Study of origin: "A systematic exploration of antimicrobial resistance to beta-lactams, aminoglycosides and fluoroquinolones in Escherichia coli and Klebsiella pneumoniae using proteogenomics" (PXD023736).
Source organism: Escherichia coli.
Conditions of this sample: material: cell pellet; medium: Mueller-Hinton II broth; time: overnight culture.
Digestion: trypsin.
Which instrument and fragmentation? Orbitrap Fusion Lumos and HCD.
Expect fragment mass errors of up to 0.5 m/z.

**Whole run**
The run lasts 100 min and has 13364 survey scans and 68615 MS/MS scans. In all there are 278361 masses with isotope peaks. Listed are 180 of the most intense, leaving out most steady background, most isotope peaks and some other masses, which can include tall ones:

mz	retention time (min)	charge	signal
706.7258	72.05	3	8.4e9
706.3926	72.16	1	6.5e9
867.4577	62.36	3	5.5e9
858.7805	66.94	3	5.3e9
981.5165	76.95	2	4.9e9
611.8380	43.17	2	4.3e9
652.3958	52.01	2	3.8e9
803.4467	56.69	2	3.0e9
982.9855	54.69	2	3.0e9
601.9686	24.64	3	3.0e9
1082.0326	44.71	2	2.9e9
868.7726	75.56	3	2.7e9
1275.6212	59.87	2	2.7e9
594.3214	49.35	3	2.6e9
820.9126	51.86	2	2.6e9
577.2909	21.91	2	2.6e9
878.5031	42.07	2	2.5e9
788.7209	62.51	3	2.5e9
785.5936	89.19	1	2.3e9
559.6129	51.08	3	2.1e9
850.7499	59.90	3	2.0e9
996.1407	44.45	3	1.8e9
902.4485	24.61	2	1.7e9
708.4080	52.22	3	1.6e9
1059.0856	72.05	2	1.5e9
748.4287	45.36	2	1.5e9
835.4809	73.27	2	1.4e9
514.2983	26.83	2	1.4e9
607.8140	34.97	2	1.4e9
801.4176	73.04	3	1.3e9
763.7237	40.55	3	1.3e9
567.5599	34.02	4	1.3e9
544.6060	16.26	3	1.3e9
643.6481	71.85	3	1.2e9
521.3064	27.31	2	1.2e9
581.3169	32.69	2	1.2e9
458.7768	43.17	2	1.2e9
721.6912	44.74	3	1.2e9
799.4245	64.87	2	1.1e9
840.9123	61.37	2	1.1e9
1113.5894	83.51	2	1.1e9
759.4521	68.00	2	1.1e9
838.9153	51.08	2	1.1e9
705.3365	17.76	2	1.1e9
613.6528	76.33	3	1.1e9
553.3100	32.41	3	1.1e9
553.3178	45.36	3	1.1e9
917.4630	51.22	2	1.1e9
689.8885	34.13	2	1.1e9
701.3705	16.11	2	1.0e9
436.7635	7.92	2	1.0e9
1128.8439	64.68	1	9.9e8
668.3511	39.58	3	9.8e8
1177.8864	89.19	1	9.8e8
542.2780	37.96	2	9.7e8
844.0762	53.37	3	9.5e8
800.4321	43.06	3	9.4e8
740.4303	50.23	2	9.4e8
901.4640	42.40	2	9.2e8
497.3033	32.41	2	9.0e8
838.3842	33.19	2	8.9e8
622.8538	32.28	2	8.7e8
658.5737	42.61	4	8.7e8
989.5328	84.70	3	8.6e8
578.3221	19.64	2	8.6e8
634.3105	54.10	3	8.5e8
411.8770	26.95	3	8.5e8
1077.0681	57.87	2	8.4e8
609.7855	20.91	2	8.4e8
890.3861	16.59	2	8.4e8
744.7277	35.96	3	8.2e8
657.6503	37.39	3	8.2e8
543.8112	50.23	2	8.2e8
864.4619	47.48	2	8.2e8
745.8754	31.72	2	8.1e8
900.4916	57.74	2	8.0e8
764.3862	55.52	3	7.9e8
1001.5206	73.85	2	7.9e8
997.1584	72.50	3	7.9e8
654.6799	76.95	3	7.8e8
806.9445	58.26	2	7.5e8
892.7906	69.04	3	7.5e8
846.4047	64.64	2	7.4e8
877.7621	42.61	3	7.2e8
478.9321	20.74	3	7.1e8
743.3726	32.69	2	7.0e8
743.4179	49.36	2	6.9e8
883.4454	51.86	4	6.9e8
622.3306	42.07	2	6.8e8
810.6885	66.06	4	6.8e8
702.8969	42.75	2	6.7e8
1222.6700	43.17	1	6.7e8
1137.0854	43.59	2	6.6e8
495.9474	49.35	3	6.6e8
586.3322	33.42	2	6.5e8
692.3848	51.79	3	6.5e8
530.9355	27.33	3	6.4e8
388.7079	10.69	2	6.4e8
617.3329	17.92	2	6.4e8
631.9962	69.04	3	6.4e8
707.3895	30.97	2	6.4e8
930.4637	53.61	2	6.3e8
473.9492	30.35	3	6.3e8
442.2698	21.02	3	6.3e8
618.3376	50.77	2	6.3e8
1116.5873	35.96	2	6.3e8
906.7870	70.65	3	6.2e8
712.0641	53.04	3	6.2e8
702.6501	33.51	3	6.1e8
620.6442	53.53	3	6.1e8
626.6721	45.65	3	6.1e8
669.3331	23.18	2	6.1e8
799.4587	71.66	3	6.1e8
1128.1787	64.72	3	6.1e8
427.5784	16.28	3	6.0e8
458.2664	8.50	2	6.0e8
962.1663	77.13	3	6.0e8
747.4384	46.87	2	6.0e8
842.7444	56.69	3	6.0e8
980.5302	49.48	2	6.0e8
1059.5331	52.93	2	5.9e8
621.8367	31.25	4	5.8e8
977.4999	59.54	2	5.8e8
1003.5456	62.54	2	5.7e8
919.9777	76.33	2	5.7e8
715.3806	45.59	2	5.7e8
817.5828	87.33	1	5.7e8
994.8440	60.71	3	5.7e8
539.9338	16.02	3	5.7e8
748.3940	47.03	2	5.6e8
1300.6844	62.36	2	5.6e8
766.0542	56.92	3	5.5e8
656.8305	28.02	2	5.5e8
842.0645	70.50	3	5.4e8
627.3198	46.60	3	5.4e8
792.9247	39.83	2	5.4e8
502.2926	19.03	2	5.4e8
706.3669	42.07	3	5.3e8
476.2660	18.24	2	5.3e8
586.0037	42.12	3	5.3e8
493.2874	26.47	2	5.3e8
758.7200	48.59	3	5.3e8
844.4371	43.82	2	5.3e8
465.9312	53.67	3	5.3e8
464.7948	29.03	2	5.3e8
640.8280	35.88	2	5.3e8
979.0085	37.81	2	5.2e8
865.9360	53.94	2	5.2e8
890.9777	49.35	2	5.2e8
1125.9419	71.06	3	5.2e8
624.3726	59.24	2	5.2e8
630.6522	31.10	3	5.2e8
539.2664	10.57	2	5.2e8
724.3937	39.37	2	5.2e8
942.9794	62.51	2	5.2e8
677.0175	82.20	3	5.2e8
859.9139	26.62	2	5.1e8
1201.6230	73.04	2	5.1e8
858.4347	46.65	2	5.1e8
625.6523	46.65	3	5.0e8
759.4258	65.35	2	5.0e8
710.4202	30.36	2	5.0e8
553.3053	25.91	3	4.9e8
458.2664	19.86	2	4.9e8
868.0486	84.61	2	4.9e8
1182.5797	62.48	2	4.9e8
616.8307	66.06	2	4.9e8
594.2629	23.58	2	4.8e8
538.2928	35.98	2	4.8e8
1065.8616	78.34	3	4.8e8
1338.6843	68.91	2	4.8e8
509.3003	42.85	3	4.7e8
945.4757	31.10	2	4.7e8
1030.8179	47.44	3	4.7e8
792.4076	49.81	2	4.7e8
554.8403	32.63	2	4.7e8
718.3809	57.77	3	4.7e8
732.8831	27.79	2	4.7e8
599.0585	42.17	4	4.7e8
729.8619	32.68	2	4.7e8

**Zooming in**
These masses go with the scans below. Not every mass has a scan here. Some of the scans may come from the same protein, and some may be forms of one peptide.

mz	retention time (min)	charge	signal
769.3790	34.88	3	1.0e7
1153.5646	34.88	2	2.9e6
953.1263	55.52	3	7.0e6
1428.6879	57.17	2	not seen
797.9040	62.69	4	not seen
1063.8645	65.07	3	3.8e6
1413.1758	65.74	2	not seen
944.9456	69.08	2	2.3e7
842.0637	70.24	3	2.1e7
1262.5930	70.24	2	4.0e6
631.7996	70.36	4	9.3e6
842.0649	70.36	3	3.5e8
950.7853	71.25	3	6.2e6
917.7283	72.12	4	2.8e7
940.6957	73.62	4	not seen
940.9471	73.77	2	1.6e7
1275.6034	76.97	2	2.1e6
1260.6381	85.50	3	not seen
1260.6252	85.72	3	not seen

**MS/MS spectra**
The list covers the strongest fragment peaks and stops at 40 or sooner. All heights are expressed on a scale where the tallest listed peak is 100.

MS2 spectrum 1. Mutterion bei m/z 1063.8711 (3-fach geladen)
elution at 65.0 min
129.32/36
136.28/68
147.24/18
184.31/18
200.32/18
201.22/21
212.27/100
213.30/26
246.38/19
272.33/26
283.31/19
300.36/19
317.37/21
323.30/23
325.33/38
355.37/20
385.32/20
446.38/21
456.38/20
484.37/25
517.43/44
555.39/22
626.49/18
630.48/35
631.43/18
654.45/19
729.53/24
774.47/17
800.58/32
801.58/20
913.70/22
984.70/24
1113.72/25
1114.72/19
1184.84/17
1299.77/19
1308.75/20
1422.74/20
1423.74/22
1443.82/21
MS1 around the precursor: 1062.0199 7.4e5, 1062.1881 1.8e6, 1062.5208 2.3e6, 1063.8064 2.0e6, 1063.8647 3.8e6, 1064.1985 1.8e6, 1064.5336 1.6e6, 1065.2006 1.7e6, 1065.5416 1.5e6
Leading candidate: AKGMNTAVGDEGGYAPNLGSNAEALAVIAEAVK picked at isotope +1 [possible]; or AKGMNTAVGDEGGYAPNLGSN(+0.98)AEALAVIAEAVK [unlikely]; or AKGMN(+0.98)TAVGDEGGYAPNLGSNAEALAVIAEAVK [unlikely]
Protein: Enolase (eno, P0A6Q1)
Peaks accounted for (top candidate): 129.32 = b(3)^2+, 136.28 = immonium Y, 147.24 = y(1), 200.32 = b(2), 246.38 = y(2), 300.36 = y(3)-17, 317.37 = y(3), 446.38 = y(4), 484.37 = b(5)-18, 517.43 = y(5), 630.48 = y(6), 631.43 = y(6) iso1, 729.53 = y(7), 800.58 = y(8), 801.58 = y(8) iso1, 913.70 = y(9), 984.70 = y(10), 1113.72 = y(11), 1114.72 = y(11) iso1, 1184.84 = y(12), 1422.74 = b(15), 1423.74 = b(15) iso1

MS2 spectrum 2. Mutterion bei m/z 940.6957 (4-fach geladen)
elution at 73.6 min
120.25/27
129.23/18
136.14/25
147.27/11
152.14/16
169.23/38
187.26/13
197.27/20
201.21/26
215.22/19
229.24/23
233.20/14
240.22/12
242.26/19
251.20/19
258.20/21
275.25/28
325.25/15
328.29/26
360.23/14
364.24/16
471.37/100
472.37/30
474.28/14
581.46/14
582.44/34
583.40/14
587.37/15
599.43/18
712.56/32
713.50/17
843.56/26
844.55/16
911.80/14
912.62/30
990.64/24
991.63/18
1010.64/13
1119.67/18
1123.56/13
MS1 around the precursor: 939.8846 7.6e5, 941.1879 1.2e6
Leading candidate: YSMPVPMMNIINGGEHADNNVDIQEFMIQPVGAK [probable]
Protein: Enolase (eno, P0A6Q1)
Peaks accounted for: 120.25 = immonium F, 129.23 = y(1)-18, 136.14 = immonium Y, 147.27 = y(1), 201.21 = y(2)-17, 233.20 = b(2)-18, 240.22 = b(4)^2+, 251.20 = b(2), 258.20 = y(3)-17, 275.25 = y(3), 364.24 = b(3)-18, 471.37 = y(5), 472.37 = y(5) iso1, 581.46 = y(6)-18, 582.44 = y(6)-17, 583.40 = y(6)-17 iso1, 599.43 = y(6), 712.56 = y(7), 713.50 = y(7) iso1, 843.56 = y(8), 844.55 = y(8) iso1, 990.64 = y(9), 991.63 = y(9) iso1, 1119.67 = y(10)

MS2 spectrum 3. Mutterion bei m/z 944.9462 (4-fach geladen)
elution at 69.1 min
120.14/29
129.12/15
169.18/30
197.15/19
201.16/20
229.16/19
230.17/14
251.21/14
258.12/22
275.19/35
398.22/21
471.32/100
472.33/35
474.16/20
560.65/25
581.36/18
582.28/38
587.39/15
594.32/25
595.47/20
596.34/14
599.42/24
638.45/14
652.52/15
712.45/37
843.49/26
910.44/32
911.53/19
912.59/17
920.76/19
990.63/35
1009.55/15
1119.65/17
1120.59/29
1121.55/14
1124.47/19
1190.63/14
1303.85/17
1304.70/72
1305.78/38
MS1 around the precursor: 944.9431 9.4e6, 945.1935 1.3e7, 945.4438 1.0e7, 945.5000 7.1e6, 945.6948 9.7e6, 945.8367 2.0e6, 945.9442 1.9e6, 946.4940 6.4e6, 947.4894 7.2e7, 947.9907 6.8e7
Leading candidate: YSM(+15.99)PVPMMNIINGGEHADNNVDIQEFMIQPVGAK picked at isotope +1 [possible]; or YSM(+15.99)PVPMMNIIN(+0.98)GGEHADNNVDIQEFMIQPVGAK [unlikely]
Protein: Enolase (eno, P0A6Q1), if the peptide is right
Peaks accounted for (top candidate): 120.14 = immonium F, 129.12 = y(1)-18, 201.16 = y(2)-17, 251.21 = b(2), 258.12 = y(3)-17, 275.19 = y(3), 398.22 = b(3), 471.32 = y(5), 472.33 = y(5) iso1, 581.36 = y(6)-18, 594.32 = b(5), 599.42 = y(6), 712.45 = y(7), 843.49 = y(8), 990.63 = y(9), 1119.65 = y(10)

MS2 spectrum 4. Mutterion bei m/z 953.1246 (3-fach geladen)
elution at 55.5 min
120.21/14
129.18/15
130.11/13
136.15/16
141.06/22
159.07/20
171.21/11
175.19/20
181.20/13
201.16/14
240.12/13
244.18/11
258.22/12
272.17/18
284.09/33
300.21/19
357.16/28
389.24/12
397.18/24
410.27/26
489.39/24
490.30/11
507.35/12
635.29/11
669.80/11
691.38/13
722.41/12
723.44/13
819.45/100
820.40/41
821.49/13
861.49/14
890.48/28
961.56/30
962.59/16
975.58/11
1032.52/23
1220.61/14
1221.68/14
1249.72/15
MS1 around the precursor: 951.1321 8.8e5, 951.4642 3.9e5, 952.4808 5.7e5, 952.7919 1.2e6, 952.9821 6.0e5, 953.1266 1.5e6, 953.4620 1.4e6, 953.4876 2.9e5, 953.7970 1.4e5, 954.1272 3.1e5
Leading candidate: GNPTVEAEVHLEGGFVGMAAAPSGASTGSR picked at isotope +1 [probable]
Protein: Enolase (eno, P0A6Q1)
Peaks accounted for: 120.21 = immonium F, 175.19 = y(1), 244.18 = y(2)-18, 410.27 = y(9)^2+, 507.35 = y(5), 635.29 = y(7), 722.41 = y(8), 819.45 = y(9), 820.40 = y(9) iso1, 890.48 = y(10), 961.56 = y(11), 962.59 = y(11) iso1, 1032.52 = y(12), 1220.61 = y(14), 1221.68 = y(14) iso1

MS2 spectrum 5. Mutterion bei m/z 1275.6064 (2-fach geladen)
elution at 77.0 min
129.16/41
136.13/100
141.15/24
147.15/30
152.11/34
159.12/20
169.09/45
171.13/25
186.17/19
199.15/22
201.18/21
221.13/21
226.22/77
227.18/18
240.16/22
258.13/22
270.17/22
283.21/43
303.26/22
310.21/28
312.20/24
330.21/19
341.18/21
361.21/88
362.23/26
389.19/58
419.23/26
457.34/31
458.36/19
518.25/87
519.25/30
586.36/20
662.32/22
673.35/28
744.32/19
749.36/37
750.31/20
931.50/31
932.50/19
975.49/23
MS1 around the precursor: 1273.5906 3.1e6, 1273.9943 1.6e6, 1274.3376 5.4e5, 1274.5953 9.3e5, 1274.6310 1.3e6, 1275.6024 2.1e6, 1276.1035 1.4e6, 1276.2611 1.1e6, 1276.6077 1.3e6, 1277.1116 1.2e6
Leading candidate: (+26.02)-AAGYELGKDITLAMDC(+57.02)AASEFYK [probable]
Protein: Enolase (eno, P0A6Q1)
Peaks accounted for: 129.16 = y(1)-18, 136.13 = immonium Y, 141.15 = a(2), 147.15 = y(1), 169.09 = b(2), 226.22 = b(3), 310.21 = y(2), 361.21 = a(4), 389.19 = b(4), 457.34 = y(3), 518.25 = b(5), 519.25 = b(5) iso1, 586.36 = y(4), 673.35 = y(5), 744.32 = y(6), 931.50 = b(9), 932.50 = b(9) iso1, 975.49 = y(8)

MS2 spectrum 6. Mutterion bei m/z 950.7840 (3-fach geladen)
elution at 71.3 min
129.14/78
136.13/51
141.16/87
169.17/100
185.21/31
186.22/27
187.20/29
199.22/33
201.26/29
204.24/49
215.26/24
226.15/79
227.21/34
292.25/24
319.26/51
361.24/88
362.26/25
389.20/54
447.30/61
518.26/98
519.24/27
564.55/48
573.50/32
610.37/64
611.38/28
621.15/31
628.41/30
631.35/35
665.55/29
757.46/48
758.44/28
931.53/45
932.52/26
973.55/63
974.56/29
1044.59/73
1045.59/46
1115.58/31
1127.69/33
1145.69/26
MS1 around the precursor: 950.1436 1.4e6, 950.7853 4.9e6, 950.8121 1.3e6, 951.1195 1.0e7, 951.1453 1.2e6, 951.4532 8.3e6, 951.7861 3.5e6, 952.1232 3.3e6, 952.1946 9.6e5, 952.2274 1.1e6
Compared with scan 5, this peptide measures about 300.13 Da heavier. Recurring here: that scan's b(2), b(3), b(4), b(5) and b(9). Shifted by that mass: scan 5's y(1) to 447.30 (y(4) here), y(2) to 610.37 (y(5) here), y(3) to 757.46 (y(6) here), y(5) to 973.55 (y(8) here).
Leading candidate: (+26.02)-AAGYELGKDITLAMDC(+57.02)AASEFYKDGK [probable]
Protein: Enolase (eno, P0A6Q1)
Peaks accounted for: 129.14 = y(1)-18, 136.13 = immonium Y, 141.16 = a(2), 169.17 = b(2), 187.20 = y(2)-17, 204.24 = y(2), 226.15 = b(3), 319.26 = y(3), 389.20 = b(4), 447.30 = y(4), 518.26 = b(5), 519.24 = b(5) iso1, 573.50 = b(11)^2+, 610.37 = y(5), 611.38 = y(5) iso1, 631.35 = b(6), 665.55 = b(13)^2+, 757.46 = y(6), 758.44 = y(6) iso1, 931.53 = b(9), 932.52 = b(9) iso1, 973.55 = y(8), 974.56 = y(8) iso1, 1044.59 = y(9) or b(10), 1115.58 = y(10), 1145.69 = b(11)

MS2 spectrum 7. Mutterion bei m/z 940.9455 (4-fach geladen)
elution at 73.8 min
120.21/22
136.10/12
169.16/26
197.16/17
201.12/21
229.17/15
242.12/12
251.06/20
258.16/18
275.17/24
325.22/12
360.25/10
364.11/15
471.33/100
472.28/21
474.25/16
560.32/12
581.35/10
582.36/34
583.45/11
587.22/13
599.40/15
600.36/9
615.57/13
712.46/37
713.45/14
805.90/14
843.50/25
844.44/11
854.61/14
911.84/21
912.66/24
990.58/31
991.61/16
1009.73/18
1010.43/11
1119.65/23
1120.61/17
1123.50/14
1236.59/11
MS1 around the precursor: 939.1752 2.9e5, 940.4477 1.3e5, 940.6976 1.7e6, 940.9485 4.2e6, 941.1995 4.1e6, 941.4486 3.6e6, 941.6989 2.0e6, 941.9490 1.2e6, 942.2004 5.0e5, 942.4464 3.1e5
Leading candidate: YSMPVPMMN(+0.98)IINGGEHADNNVDIQEFMIQPVGAK [unlikely]; or YSMPVPMMNIIN(+0.98)GGEHADNNVDIQEFMIQPVGAK [unlikely]; or YSMPVPMMNIINGGEHADNNVDIQEFMIQPVGAK picked at isotope +1 [unlikely]; or YSMPVPMMNIINGGEHADN(+0.98)NVDIQEFMIQPVGAK [unlikely]
Protein: Enolase (eno, P0A6Q1), if the peptide is right
Peaks accounted for (top candidate): 120.21 = immonium F, 136.10 = immonium Y, 201.12 = y(2)-17, 251.06 = b(2), 258.16 = y(3)-17, 275.17 = y(3), 364.11 = b(3)-18, 471.33 = y(5), 472.28 = y(5) iso1, 560.32 = b(5)-18 or y(10)^2+, 581.35 = y(6)-18, 582.36 = y(6)-17, 583.45 = y(6)-17 iso1, 599.40 = y(6), 712.46 = y(7), 713.45 = y(7) iso1, 843.50 = y(8), 844.44 = y(8) iso1, 990.58 = y(9), 991.61 = y(9) iso1, 1119.65 = y(10), 1120.61 = y(10) iso1

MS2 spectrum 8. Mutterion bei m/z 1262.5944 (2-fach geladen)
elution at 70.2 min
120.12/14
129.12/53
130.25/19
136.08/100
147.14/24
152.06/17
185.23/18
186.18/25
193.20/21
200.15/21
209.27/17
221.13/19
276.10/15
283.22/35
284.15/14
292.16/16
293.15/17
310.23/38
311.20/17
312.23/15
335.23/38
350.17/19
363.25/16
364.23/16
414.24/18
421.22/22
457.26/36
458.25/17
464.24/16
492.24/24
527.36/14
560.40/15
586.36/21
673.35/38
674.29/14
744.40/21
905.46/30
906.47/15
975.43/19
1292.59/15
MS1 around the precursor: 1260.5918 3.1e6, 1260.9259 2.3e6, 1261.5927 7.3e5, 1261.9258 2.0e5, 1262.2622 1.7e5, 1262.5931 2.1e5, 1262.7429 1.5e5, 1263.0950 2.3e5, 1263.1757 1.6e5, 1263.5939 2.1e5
Against scan 5, this peptide measures about 26.02 Da lighter. Shared peaks include that scan's y(1), y(2), y(3), y(4), y(5), y(6) and y(8). Moved by the same mass: scan 5's b(3) to 200.15, b(4) to 363.25, b(5) to 492.24, b(9) to 905.46.
Leading candidate: AAGYELGKDITLAMDC(+57.02)AASEFYK [confident]
Protein: Enolase (eno, P0A6Q1)
Peaks accounted for: 120.12 = immonium F, 129.12 = y(1)-18, 136.08 = immonium Y, 147.14 = y(1), 200.15 = b(3), 292.16 = y(2)-18, 293.15 = y(2)-17, 310.23 = y(2), 335.23 = a(4), 363.25 = b(4), 457.26 = y(3), 464.24 = a(5), 492.24 = b(5), 560.40 = b(11)^2+, 586.36 = y(4), 673.35 = y(5), 674.29 = y(5) iso1, 744.40 = y(6), 905.46 = b(9), 906.47 = b(9) iso1, 975.43 = y(8), 1292.59 = y(11)

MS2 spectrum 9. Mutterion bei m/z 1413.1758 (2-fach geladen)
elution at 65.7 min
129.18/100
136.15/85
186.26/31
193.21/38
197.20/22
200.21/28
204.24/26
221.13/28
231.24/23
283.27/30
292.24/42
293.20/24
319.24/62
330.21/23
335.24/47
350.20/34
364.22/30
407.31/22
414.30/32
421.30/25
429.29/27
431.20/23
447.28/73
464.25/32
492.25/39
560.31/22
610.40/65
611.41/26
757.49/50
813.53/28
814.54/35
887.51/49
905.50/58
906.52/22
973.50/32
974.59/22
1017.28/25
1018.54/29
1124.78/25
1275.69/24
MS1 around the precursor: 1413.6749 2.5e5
Leading candidate: AAGYELGKDITLAMDC(+57.02)AASEFYKDGK picked at isotope +1 [probable]
Protein: Enolase (eno, P0A6Q1)
Peaks accounted for: 129.18 = y(1)-18, 136.15 = immonium Y, 186.26 = y(2)-18, 200.21 = b(3), 204.24 = y(2), 319.24 = y(3), 335.24 = a(4), 429.29 = y(4)-18, 447.28 = y(4), 464.25 = a(5), 492.25 = b(5), 610.40 = y(5), 611.41 = y(5) iso1, 757.49 = y(6), 887.51 = b(9)-18, 905.50 = b(9), 906.52 = b(9) iso1, 973.50 = y(8), 974.59 = y(8) iso1, 1018.54 = b(10), 1275.69 = y(11)

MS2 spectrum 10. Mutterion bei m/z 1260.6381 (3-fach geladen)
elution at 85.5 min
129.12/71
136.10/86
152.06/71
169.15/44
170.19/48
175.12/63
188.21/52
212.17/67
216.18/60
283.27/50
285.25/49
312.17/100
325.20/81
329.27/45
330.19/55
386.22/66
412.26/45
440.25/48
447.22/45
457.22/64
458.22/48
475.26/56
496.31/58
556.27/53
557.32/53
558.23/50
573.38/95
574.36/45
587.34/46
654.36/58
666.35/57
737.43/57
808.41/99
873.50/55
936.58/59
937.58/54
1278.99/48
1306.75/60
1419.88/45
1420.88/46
Leading candidate: GMNTAVGDEGGYAPNLGSNAEALAVIAEAVKAAGYELGK picked at isotope +1 [possible]; or GMNTAVGDEGGYAPNLGSN(+0.98)AEALAVIAEAVKAAGYELGK [unlikely]
Protein: Enolase (eno, P0A6Q1), if the peptide is right
Peaks accounted for (top candidate): 129.12 = y(1)-18, 136.10 = immonium Y, 386.22 = b(4)-18, 457.22 = b(5)-18, 475.26 = b(5), 556.27 = b(6)-18, 557.32 = b(6)-17, 666.35 = y(6), 737.43 = y(7), 808.41 = y(8), 936.58 = y(9), 1278.99 = y(26)^2+, 1306.75 = y(13), 1419.88 = y(14), 1420.88 = y(14) iso1

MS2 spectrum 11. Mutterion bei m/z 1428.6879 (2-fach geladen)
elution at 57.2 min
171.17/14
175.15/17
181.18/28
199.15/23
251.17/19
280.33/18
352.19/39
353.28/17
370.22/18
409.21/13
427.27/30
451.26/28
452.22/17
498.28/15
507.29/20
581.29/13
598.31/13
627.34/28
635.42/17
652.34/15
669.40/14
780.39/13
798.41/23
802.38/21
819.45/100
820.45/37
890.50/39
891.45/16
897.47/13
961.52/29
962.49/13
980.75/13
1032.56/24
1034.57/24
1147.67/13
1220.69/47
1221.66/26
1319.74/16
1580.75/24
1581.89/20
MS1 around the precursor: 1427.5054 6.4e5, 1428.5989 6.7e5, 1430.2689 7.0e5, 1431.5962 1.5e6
Leading candidate: GNPTVEAEVHLEGGFVGMAAAPSGASTGSR [confident]
Protein: Enolase (eno, P0A6Q1)
Peaks accounted for: 175.15 = y(1), 251.17 = b(3)-18, 352.19 = b(4)-18, 370.22 = b(4), 451.26 = b(5)-18, 507.29 = y(5), 581.29 = b(6)-17, 598.31 = b(6), 635.42 = y(7), 652.34 = b(7)-17, 669.40 = b(7), 780.39 = b(8)-18, 798.41 = b(8), 802.38 = y(9)-17, 819.45 = y(9), 820.45 = y(9) iso1, 890.50 = y(10), 891.45 = y(10) iso1, 897.47 = b(9), 961.52 = y(11), 962.49 = y(11) iso1, 980.75 = y(21)^2+, 1032.56 = y(12), 1034.57 = b(10), 1147.67 = b(11), 1220.69 = y(14), 1221.66 = y(14) iso1, 1319.74 = y(15), 1580.75 = y(18), 1581.89 = y(18) iso1

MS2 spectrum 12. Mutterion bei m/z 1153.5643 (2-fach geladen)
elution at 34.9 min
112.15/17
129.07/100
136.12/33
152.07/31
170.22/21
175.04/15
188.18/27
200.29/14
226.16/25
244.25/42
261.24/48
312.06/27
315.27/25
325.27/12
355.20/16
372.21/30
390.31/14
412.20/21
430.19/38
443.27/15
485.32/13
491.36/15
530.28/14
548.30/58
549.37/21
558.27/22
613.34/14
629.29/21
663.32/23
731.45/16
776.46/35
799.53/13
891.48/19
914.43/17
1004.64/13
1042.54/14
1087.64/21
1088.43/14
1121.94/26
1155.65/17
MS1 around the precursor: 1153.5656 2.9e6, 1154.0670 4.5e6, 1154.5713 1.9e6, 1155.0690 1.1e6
Leading candidate: DAKDQAGIDKIM(+15.99)IDLDGTENK [confident]
Protein: Enolase (eno, P0A6Q1)
Peaks accounted for: 129.07 = y(1)-18, 261.24 = y(2), 315.27 = b(3), 372.21 = y(3)-18, 390.31 = y(3), 412.20 = b(4)-18, 430.19 = b(4), 491.36 = y(4), 530.28 = a(5) or y(5)-18, 548.30 = y(5), 549.37 = y(5) iso1, 558.27 = b(5), 629.29 = b(6), 663.32 = y(6), 776.46 = y(7), 799.53 = b(8), 891.48 = y(8), 914.43 = b(9), 1004.64 = y(9), 1042.54 = b(10), 1155.65 = b(11)

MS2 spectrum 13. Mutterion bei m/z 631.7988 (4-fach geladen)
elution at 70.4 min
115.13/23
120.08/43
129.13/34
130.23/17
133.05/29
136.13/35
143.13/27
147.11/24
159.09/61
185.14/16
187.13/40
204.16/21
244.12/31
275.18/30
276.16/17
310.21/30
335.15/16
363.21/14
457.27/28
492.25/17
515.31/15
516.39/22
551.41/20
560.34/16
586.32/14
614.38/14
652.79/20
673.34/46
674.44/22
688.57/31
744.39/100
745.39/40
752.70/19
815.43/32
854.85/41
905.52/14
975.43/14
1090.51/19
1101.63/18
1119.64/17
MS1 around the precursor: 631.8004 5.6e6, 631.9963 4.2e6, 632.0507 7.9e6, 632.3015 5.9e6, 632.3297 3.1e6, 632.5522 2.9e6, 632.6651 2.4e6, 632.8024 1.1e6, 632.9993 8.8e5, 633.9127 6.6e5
The same neutral mass as scan 8, at another charge and at about the same time. Shared peaks include scan 8's b(11)^2+, y(1), y(2), y(3), y(4), y(5), y(6) and y(8).
Leading candidate: AAGYELGKDITLAMDC(+57.02)AASEFYK [confident]
Protein: Enolase (eno, P0A6Q1)
Peaks accounted for: 115.13 = a(2), 120.08 = immonium F, 129.13 = y(1)-18, 136.13 = immonium Y, 143.13 = b(2), 147.11 = y(1), 310.21 = y(2), 363.21 = b(4), 457.27 = y(3), 492.25 = b(5), 551.41 = b(11)-18^2+, 560.34 = b(11)^2+, 586.32 = y(4), 652.79 = b(13)^2+, 673.34 = y(5), 674.44 = y(5) iso1, 744.39 = y(6), 745.39 = y(6) iso1, 815.43 = y(7), 905.52 = b(9), 975.43 = y(8), 1090.51 = y(9), 1101.63 = b(11)-18, 1119.64 = b(11)

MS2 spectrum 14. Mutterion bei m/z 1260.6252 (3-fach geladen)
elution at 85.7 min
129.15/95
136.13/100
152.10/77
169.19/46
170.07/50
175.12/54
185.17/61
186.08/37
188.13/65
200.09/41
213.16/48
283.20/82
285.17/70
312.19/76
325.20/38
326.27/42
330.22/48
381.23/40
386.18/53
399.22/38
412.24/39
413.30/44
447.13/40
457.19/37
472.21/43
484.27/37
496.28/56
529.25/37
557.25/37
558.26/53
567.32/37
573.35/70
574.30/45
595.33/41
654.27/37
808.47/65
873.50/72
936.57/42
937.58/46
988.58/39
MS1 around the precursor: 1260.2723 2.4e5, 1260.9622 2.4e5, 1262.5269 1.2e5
Leading candidate: GMNTAVGDEGGYAPNLGSNAEALAVIAEAVKAAGYELGK picked at isotope +1 [possible]; or GMNTAVGDEGGYAPNLGSN(+0.98)AEALAVIAEAVKAAGYELGK [unlikely]
Protein: Enolase (eno, P0A6Q1), if the peptide is right
Peaks accounted for (top candidate): 129.15 = y(1)-18, 136.13 = immonium Y, 808.47 = y(8), 936.57 = y(9)

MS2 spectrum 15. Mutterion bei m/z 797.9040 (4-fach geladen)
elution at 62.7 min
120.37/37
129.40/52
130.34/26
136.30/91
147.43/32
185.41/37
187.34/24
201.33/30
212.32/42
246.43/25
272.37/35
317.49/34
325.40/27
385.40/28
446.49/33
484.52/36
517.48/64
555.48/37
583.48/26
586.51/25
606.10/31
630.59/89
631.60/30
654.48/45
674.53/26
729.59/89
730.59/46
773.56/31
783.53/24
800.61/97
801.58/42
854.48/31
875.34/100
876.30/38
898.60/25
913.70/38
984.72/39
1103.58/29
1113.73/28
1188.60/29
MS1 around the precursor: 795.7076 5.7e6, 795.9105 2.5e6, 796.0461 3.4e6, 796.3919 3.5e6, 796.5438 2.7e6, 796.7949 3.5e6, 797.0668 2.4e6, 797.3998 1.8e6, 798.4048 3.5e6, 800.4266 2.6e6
Leading candidate: AKGMNTAVGDEGGYAPNLGSNAEALAVIAEAVK [probable]
Protein: Enolase (eno, P0A6Q1)
Peaks accounted for: 129.40 = b(3)^2+, 136.30 = immonium Y, 147.43 = y(1), 246.43 = y(2), 317.49 = y(3), 446.49 = y(4), 517.48 = y(5), 630.59 = y(6), 631.60 = y(6) iso1, 674.53 = b(7), 729.59 = y(7), 730.59 = y(7) iso1, 773.56 = b(8), 783.53 = y(8)-17, 800.61 = y(8), 801.58 = y(8) iso1, 913.70 = y(9), 984.72 = y(10), 1188.60 = b(13)

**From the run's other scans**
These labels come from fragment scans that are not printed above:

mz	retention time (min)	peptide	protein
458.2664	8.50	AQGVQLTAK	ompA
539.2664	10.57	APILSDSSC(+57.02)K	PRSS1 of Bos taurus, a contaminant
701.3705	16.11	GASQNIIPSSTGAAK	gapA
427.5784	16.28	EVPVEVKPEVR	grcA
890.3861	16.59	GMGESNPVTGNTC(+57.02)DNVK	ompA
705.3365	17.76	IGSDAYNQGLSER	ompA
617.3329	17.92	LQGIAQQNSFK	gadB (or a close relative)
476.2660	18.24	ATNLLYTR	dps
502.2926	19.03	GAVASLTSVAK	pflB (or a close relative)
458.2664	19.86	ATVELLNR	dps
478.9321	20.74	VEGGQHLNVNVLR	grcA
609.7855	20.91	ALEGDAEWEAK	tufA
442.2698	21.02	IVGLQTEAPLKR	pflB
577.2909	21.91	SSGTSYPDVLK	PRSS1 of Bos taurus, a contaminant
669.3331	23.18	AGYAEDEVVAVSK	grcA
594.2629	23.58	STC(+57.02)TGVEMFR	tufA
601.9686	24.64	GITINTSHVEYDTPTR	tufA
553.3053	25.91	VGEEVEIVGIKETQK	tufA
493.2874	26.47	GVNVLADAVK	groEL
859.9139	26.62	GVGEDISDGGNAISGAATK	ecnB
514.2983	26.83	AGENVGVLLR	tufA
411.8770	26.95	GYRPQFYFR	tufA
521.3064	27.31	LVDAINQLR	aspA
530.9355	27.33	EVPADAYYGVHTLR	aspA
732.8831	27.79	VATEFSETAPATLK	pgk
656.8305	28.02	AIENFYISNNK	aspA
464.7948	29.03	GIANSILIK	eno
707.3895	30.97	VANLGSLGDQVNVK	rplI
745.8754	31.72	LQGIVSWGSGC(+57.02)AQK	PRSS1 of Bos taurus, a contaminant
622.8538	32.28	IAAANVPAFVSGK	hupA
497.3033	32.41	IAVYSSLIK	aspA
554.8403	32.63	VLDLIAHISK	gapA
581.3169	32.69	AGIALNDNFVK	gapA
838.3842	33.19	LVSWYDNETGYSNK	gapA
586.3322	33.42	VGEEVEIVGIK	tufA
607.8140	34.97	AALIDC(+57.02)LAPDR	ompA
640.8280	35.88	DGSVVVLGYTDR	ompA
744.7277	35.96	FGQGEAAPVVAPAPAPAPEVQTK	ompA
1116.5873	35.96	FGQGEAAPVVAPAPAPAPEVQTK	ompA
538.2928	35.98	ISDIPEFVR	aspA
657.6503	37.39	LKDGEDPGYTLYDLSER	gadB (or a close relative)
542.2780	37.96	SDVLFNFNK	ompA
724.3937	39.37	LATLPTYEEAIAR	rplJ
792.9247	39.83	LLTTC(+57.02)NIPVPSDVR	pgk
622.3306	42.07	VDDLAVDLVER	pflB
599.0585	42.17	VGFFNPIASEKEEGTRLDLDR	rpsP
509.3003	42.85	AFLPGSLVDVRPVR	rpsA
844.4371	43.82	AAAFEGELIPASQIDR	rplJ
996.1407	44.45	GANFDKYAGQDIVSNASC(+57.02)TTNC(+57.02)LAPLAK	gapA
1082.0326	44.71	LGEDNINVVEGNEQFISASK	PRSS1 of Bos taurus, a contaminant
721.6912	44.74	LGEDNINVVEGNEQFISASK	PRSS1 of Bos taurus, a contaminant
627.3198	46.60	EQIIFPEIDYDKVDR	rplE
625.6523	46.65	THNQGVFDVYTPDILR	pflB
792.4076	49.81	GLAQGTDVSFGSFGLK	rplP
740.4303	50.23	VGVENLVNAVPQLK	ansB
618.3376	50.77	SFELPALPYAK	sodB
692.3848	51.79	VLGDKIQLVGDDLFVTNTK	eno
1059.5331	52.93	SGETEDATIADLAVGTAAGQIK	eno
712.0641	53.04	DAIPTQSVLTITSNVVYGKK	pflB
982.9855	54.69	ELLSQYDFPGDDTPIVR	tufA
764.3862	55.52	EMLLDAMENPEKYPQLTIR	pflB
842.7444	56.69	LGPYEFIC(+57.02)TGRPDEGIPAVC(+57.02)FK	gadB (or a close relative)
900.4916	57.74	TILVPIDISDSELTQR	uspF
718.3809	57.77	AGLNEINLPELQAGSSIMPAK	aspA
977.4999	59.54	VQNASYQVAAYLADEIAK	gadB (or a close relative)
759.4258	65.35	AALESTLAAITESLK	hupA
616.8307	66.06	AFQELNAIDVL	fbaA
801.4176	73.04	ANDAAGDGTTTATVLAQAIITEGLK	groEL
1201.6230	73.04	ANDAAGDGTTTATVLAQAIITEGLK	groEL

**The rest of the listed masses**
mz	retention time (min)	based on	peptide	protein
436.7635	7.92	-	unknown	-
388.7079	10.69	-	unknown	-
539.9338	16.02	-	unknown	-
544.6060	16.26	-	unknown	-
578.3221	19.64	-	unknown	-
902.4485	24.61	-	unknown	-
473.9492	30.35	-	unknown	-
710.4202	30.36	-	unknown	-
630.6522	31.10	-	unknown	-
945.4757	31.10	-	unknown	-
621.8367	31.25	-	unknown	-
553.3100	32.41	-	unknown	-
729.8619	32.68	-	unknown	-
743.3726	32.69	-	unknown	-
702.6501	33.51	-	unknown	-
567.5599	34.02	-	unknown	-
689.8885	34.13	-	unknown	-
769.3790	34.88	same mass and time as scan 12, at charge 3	DAKDQAGIDKIM(+15.99)IDLDGTENK	eno
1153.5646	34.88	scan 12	DAKDQAGIDKIM(+15.99)IDLDGTENK	eno
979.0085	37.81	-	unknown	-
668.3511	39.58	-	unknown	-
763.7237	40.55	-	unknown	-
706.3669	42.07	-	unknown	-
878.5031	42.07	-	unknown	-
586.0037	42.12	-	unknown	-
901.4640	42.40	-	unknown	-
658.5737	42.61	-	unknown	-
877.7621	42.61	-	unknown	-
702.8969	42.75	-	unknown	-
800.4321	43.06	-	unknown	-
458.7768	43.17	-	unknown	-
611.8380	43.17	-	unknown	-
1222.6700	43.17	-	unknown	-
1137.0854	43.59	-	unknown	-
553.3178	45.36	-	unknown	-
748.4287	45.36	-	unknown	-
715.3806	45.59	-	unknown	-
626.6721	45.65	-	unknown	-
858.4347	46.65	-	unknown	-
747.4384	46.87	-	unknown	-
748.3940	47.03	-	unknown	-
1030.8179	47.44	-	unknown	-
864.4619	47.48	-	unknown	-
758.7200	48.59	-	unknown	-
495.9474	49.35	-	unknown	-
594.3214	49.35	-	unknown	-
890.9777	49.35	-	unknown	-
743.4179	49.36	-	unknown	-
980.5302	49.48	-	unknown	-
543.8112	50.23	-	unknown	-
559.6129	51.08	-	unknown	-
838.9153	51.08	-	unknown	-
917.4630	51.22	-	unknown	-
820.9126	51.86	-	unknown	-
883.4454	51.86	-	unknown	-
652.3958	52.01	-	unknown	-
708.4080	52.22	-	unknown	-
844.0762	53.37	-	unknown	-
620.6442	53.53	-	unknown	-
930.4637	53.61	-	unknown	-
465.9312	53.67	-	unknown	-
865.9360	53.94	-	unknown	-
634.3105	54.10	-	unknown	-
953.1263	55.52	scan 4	GNPTVEAEVHLEGGFVGMAAAPSGASTGSR picked at isotope +1	eno
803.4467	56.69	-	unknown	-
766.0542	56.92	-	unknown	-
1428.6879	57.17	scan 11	GNPTVEAEVHLEGGFVGMAAAPSGASTGSR	eno
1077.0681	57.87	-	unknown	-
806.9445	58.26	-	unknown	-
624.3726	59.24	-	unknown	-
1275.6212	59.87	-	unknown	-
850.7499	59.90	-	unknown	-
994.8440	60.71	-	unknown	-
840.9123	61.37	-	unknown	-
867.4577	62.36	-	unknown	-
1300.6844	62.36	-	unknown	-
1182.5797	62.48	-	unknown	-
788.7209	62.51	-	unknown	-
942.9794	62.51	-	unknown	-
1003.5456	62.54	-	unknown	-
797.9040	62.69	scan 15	AKGMNTAVGDEGGYAPNLGSNAEALAVIAEAVK	eno
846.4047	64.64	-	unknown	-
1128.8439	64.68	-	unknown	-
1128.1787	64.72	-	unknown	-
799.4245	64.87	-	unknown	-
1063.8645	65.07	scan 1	AKGMNTAVGDEGGYAPNLGSNAEALAVIAEAVK picked at isotope +1 (modification uncertain)	eno
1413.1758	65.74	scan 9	AAGYELGKDITLAMDC(+57.02)AASEFYKDGK picked at isotope +1	eno
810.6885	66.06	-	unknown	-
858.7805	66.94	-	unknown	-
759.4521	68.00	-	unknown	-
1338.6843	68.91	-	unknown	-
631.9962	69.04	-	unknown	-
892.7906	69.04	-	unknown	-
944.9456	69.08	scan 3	YSM(+15.99)PVPMMNIINGGEHADNNVDIQEFMIQPVGAK picked at isotope +1 (uncertain)	eno, if the peptide is right
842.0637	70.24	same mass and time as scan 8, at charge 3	AAGYELGKDITLAMDC(+57.02)AASEFYK	eno
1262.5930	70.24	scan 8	AAGYELGKDITLAMDC(+57.02)AASEFYK	eno
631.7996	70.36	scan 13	AAGYELGKDITLAMDC(+57.02)AASEFYK	eno
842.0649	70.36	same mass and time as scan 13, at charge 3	AAGYELGKDITLAMDC(+57.02)AASEFYK	eno
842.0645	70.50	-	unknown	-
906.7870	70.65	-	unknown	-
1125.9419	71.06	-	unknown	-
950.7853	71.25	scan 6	(+26.02)-AAGYELGKDITLAMDC(+57.02)AASEFYKDGK	eno
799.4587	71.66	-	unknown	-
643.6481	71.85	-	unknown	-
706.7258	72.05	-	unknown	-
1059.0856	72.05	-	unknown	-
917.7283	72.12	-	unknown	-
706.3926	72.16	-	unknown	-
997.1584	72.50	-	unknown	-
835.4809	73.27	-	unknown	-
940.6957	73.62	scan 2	YSMPVPMMNIINGGEHADNNVDIQEFMIQPVGAK	eno
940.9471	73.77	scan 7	YSMPVPMMN(+0.98)IINGGEHADNNVDIQEFMIQPVGAK (only a guess)	eno, if the peptide is right
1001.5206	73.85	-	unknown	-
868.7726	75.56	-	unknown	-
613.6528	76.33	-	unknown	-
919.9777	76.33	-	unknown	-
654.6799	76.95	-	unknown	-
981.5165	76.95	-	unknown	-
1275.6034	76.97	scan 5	(+26.02)-AAGYELGKDITLAMDC(+57.02)AASEFYK	eno
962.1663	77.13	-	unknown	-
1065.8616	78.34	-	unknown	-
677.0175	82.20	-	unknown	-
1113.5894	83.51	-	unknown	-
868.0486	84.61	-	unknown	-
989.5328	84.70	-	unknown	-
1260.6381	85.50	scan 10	GMNTAVGDEGGYAPNLGSNAEALAVIAEAVKAAGYELGK picked at isotope +1 (only a guess)	eno, if the peptide is right
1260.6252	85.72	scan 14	GMNTAVGDEGGYAPNLGSNAEALAVIAEAVKAAGYELGK picked at isotope +1 (only a guess)	eno, if the peptide is right
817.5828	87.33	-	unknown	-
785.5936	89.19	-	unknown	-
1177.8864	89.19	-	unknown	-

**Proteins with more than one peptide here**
- Scans 1, 2, 4, 5, 6, 8, 9, 11, 12, 13 and 15: 6 peptides of Enolase (eno, P0A6Q1). These scans cover residues 17-46, 83-103, 144-177 and 199-257 of its 432 residues. Scans 3, 7, 10 and 14 may belong here too.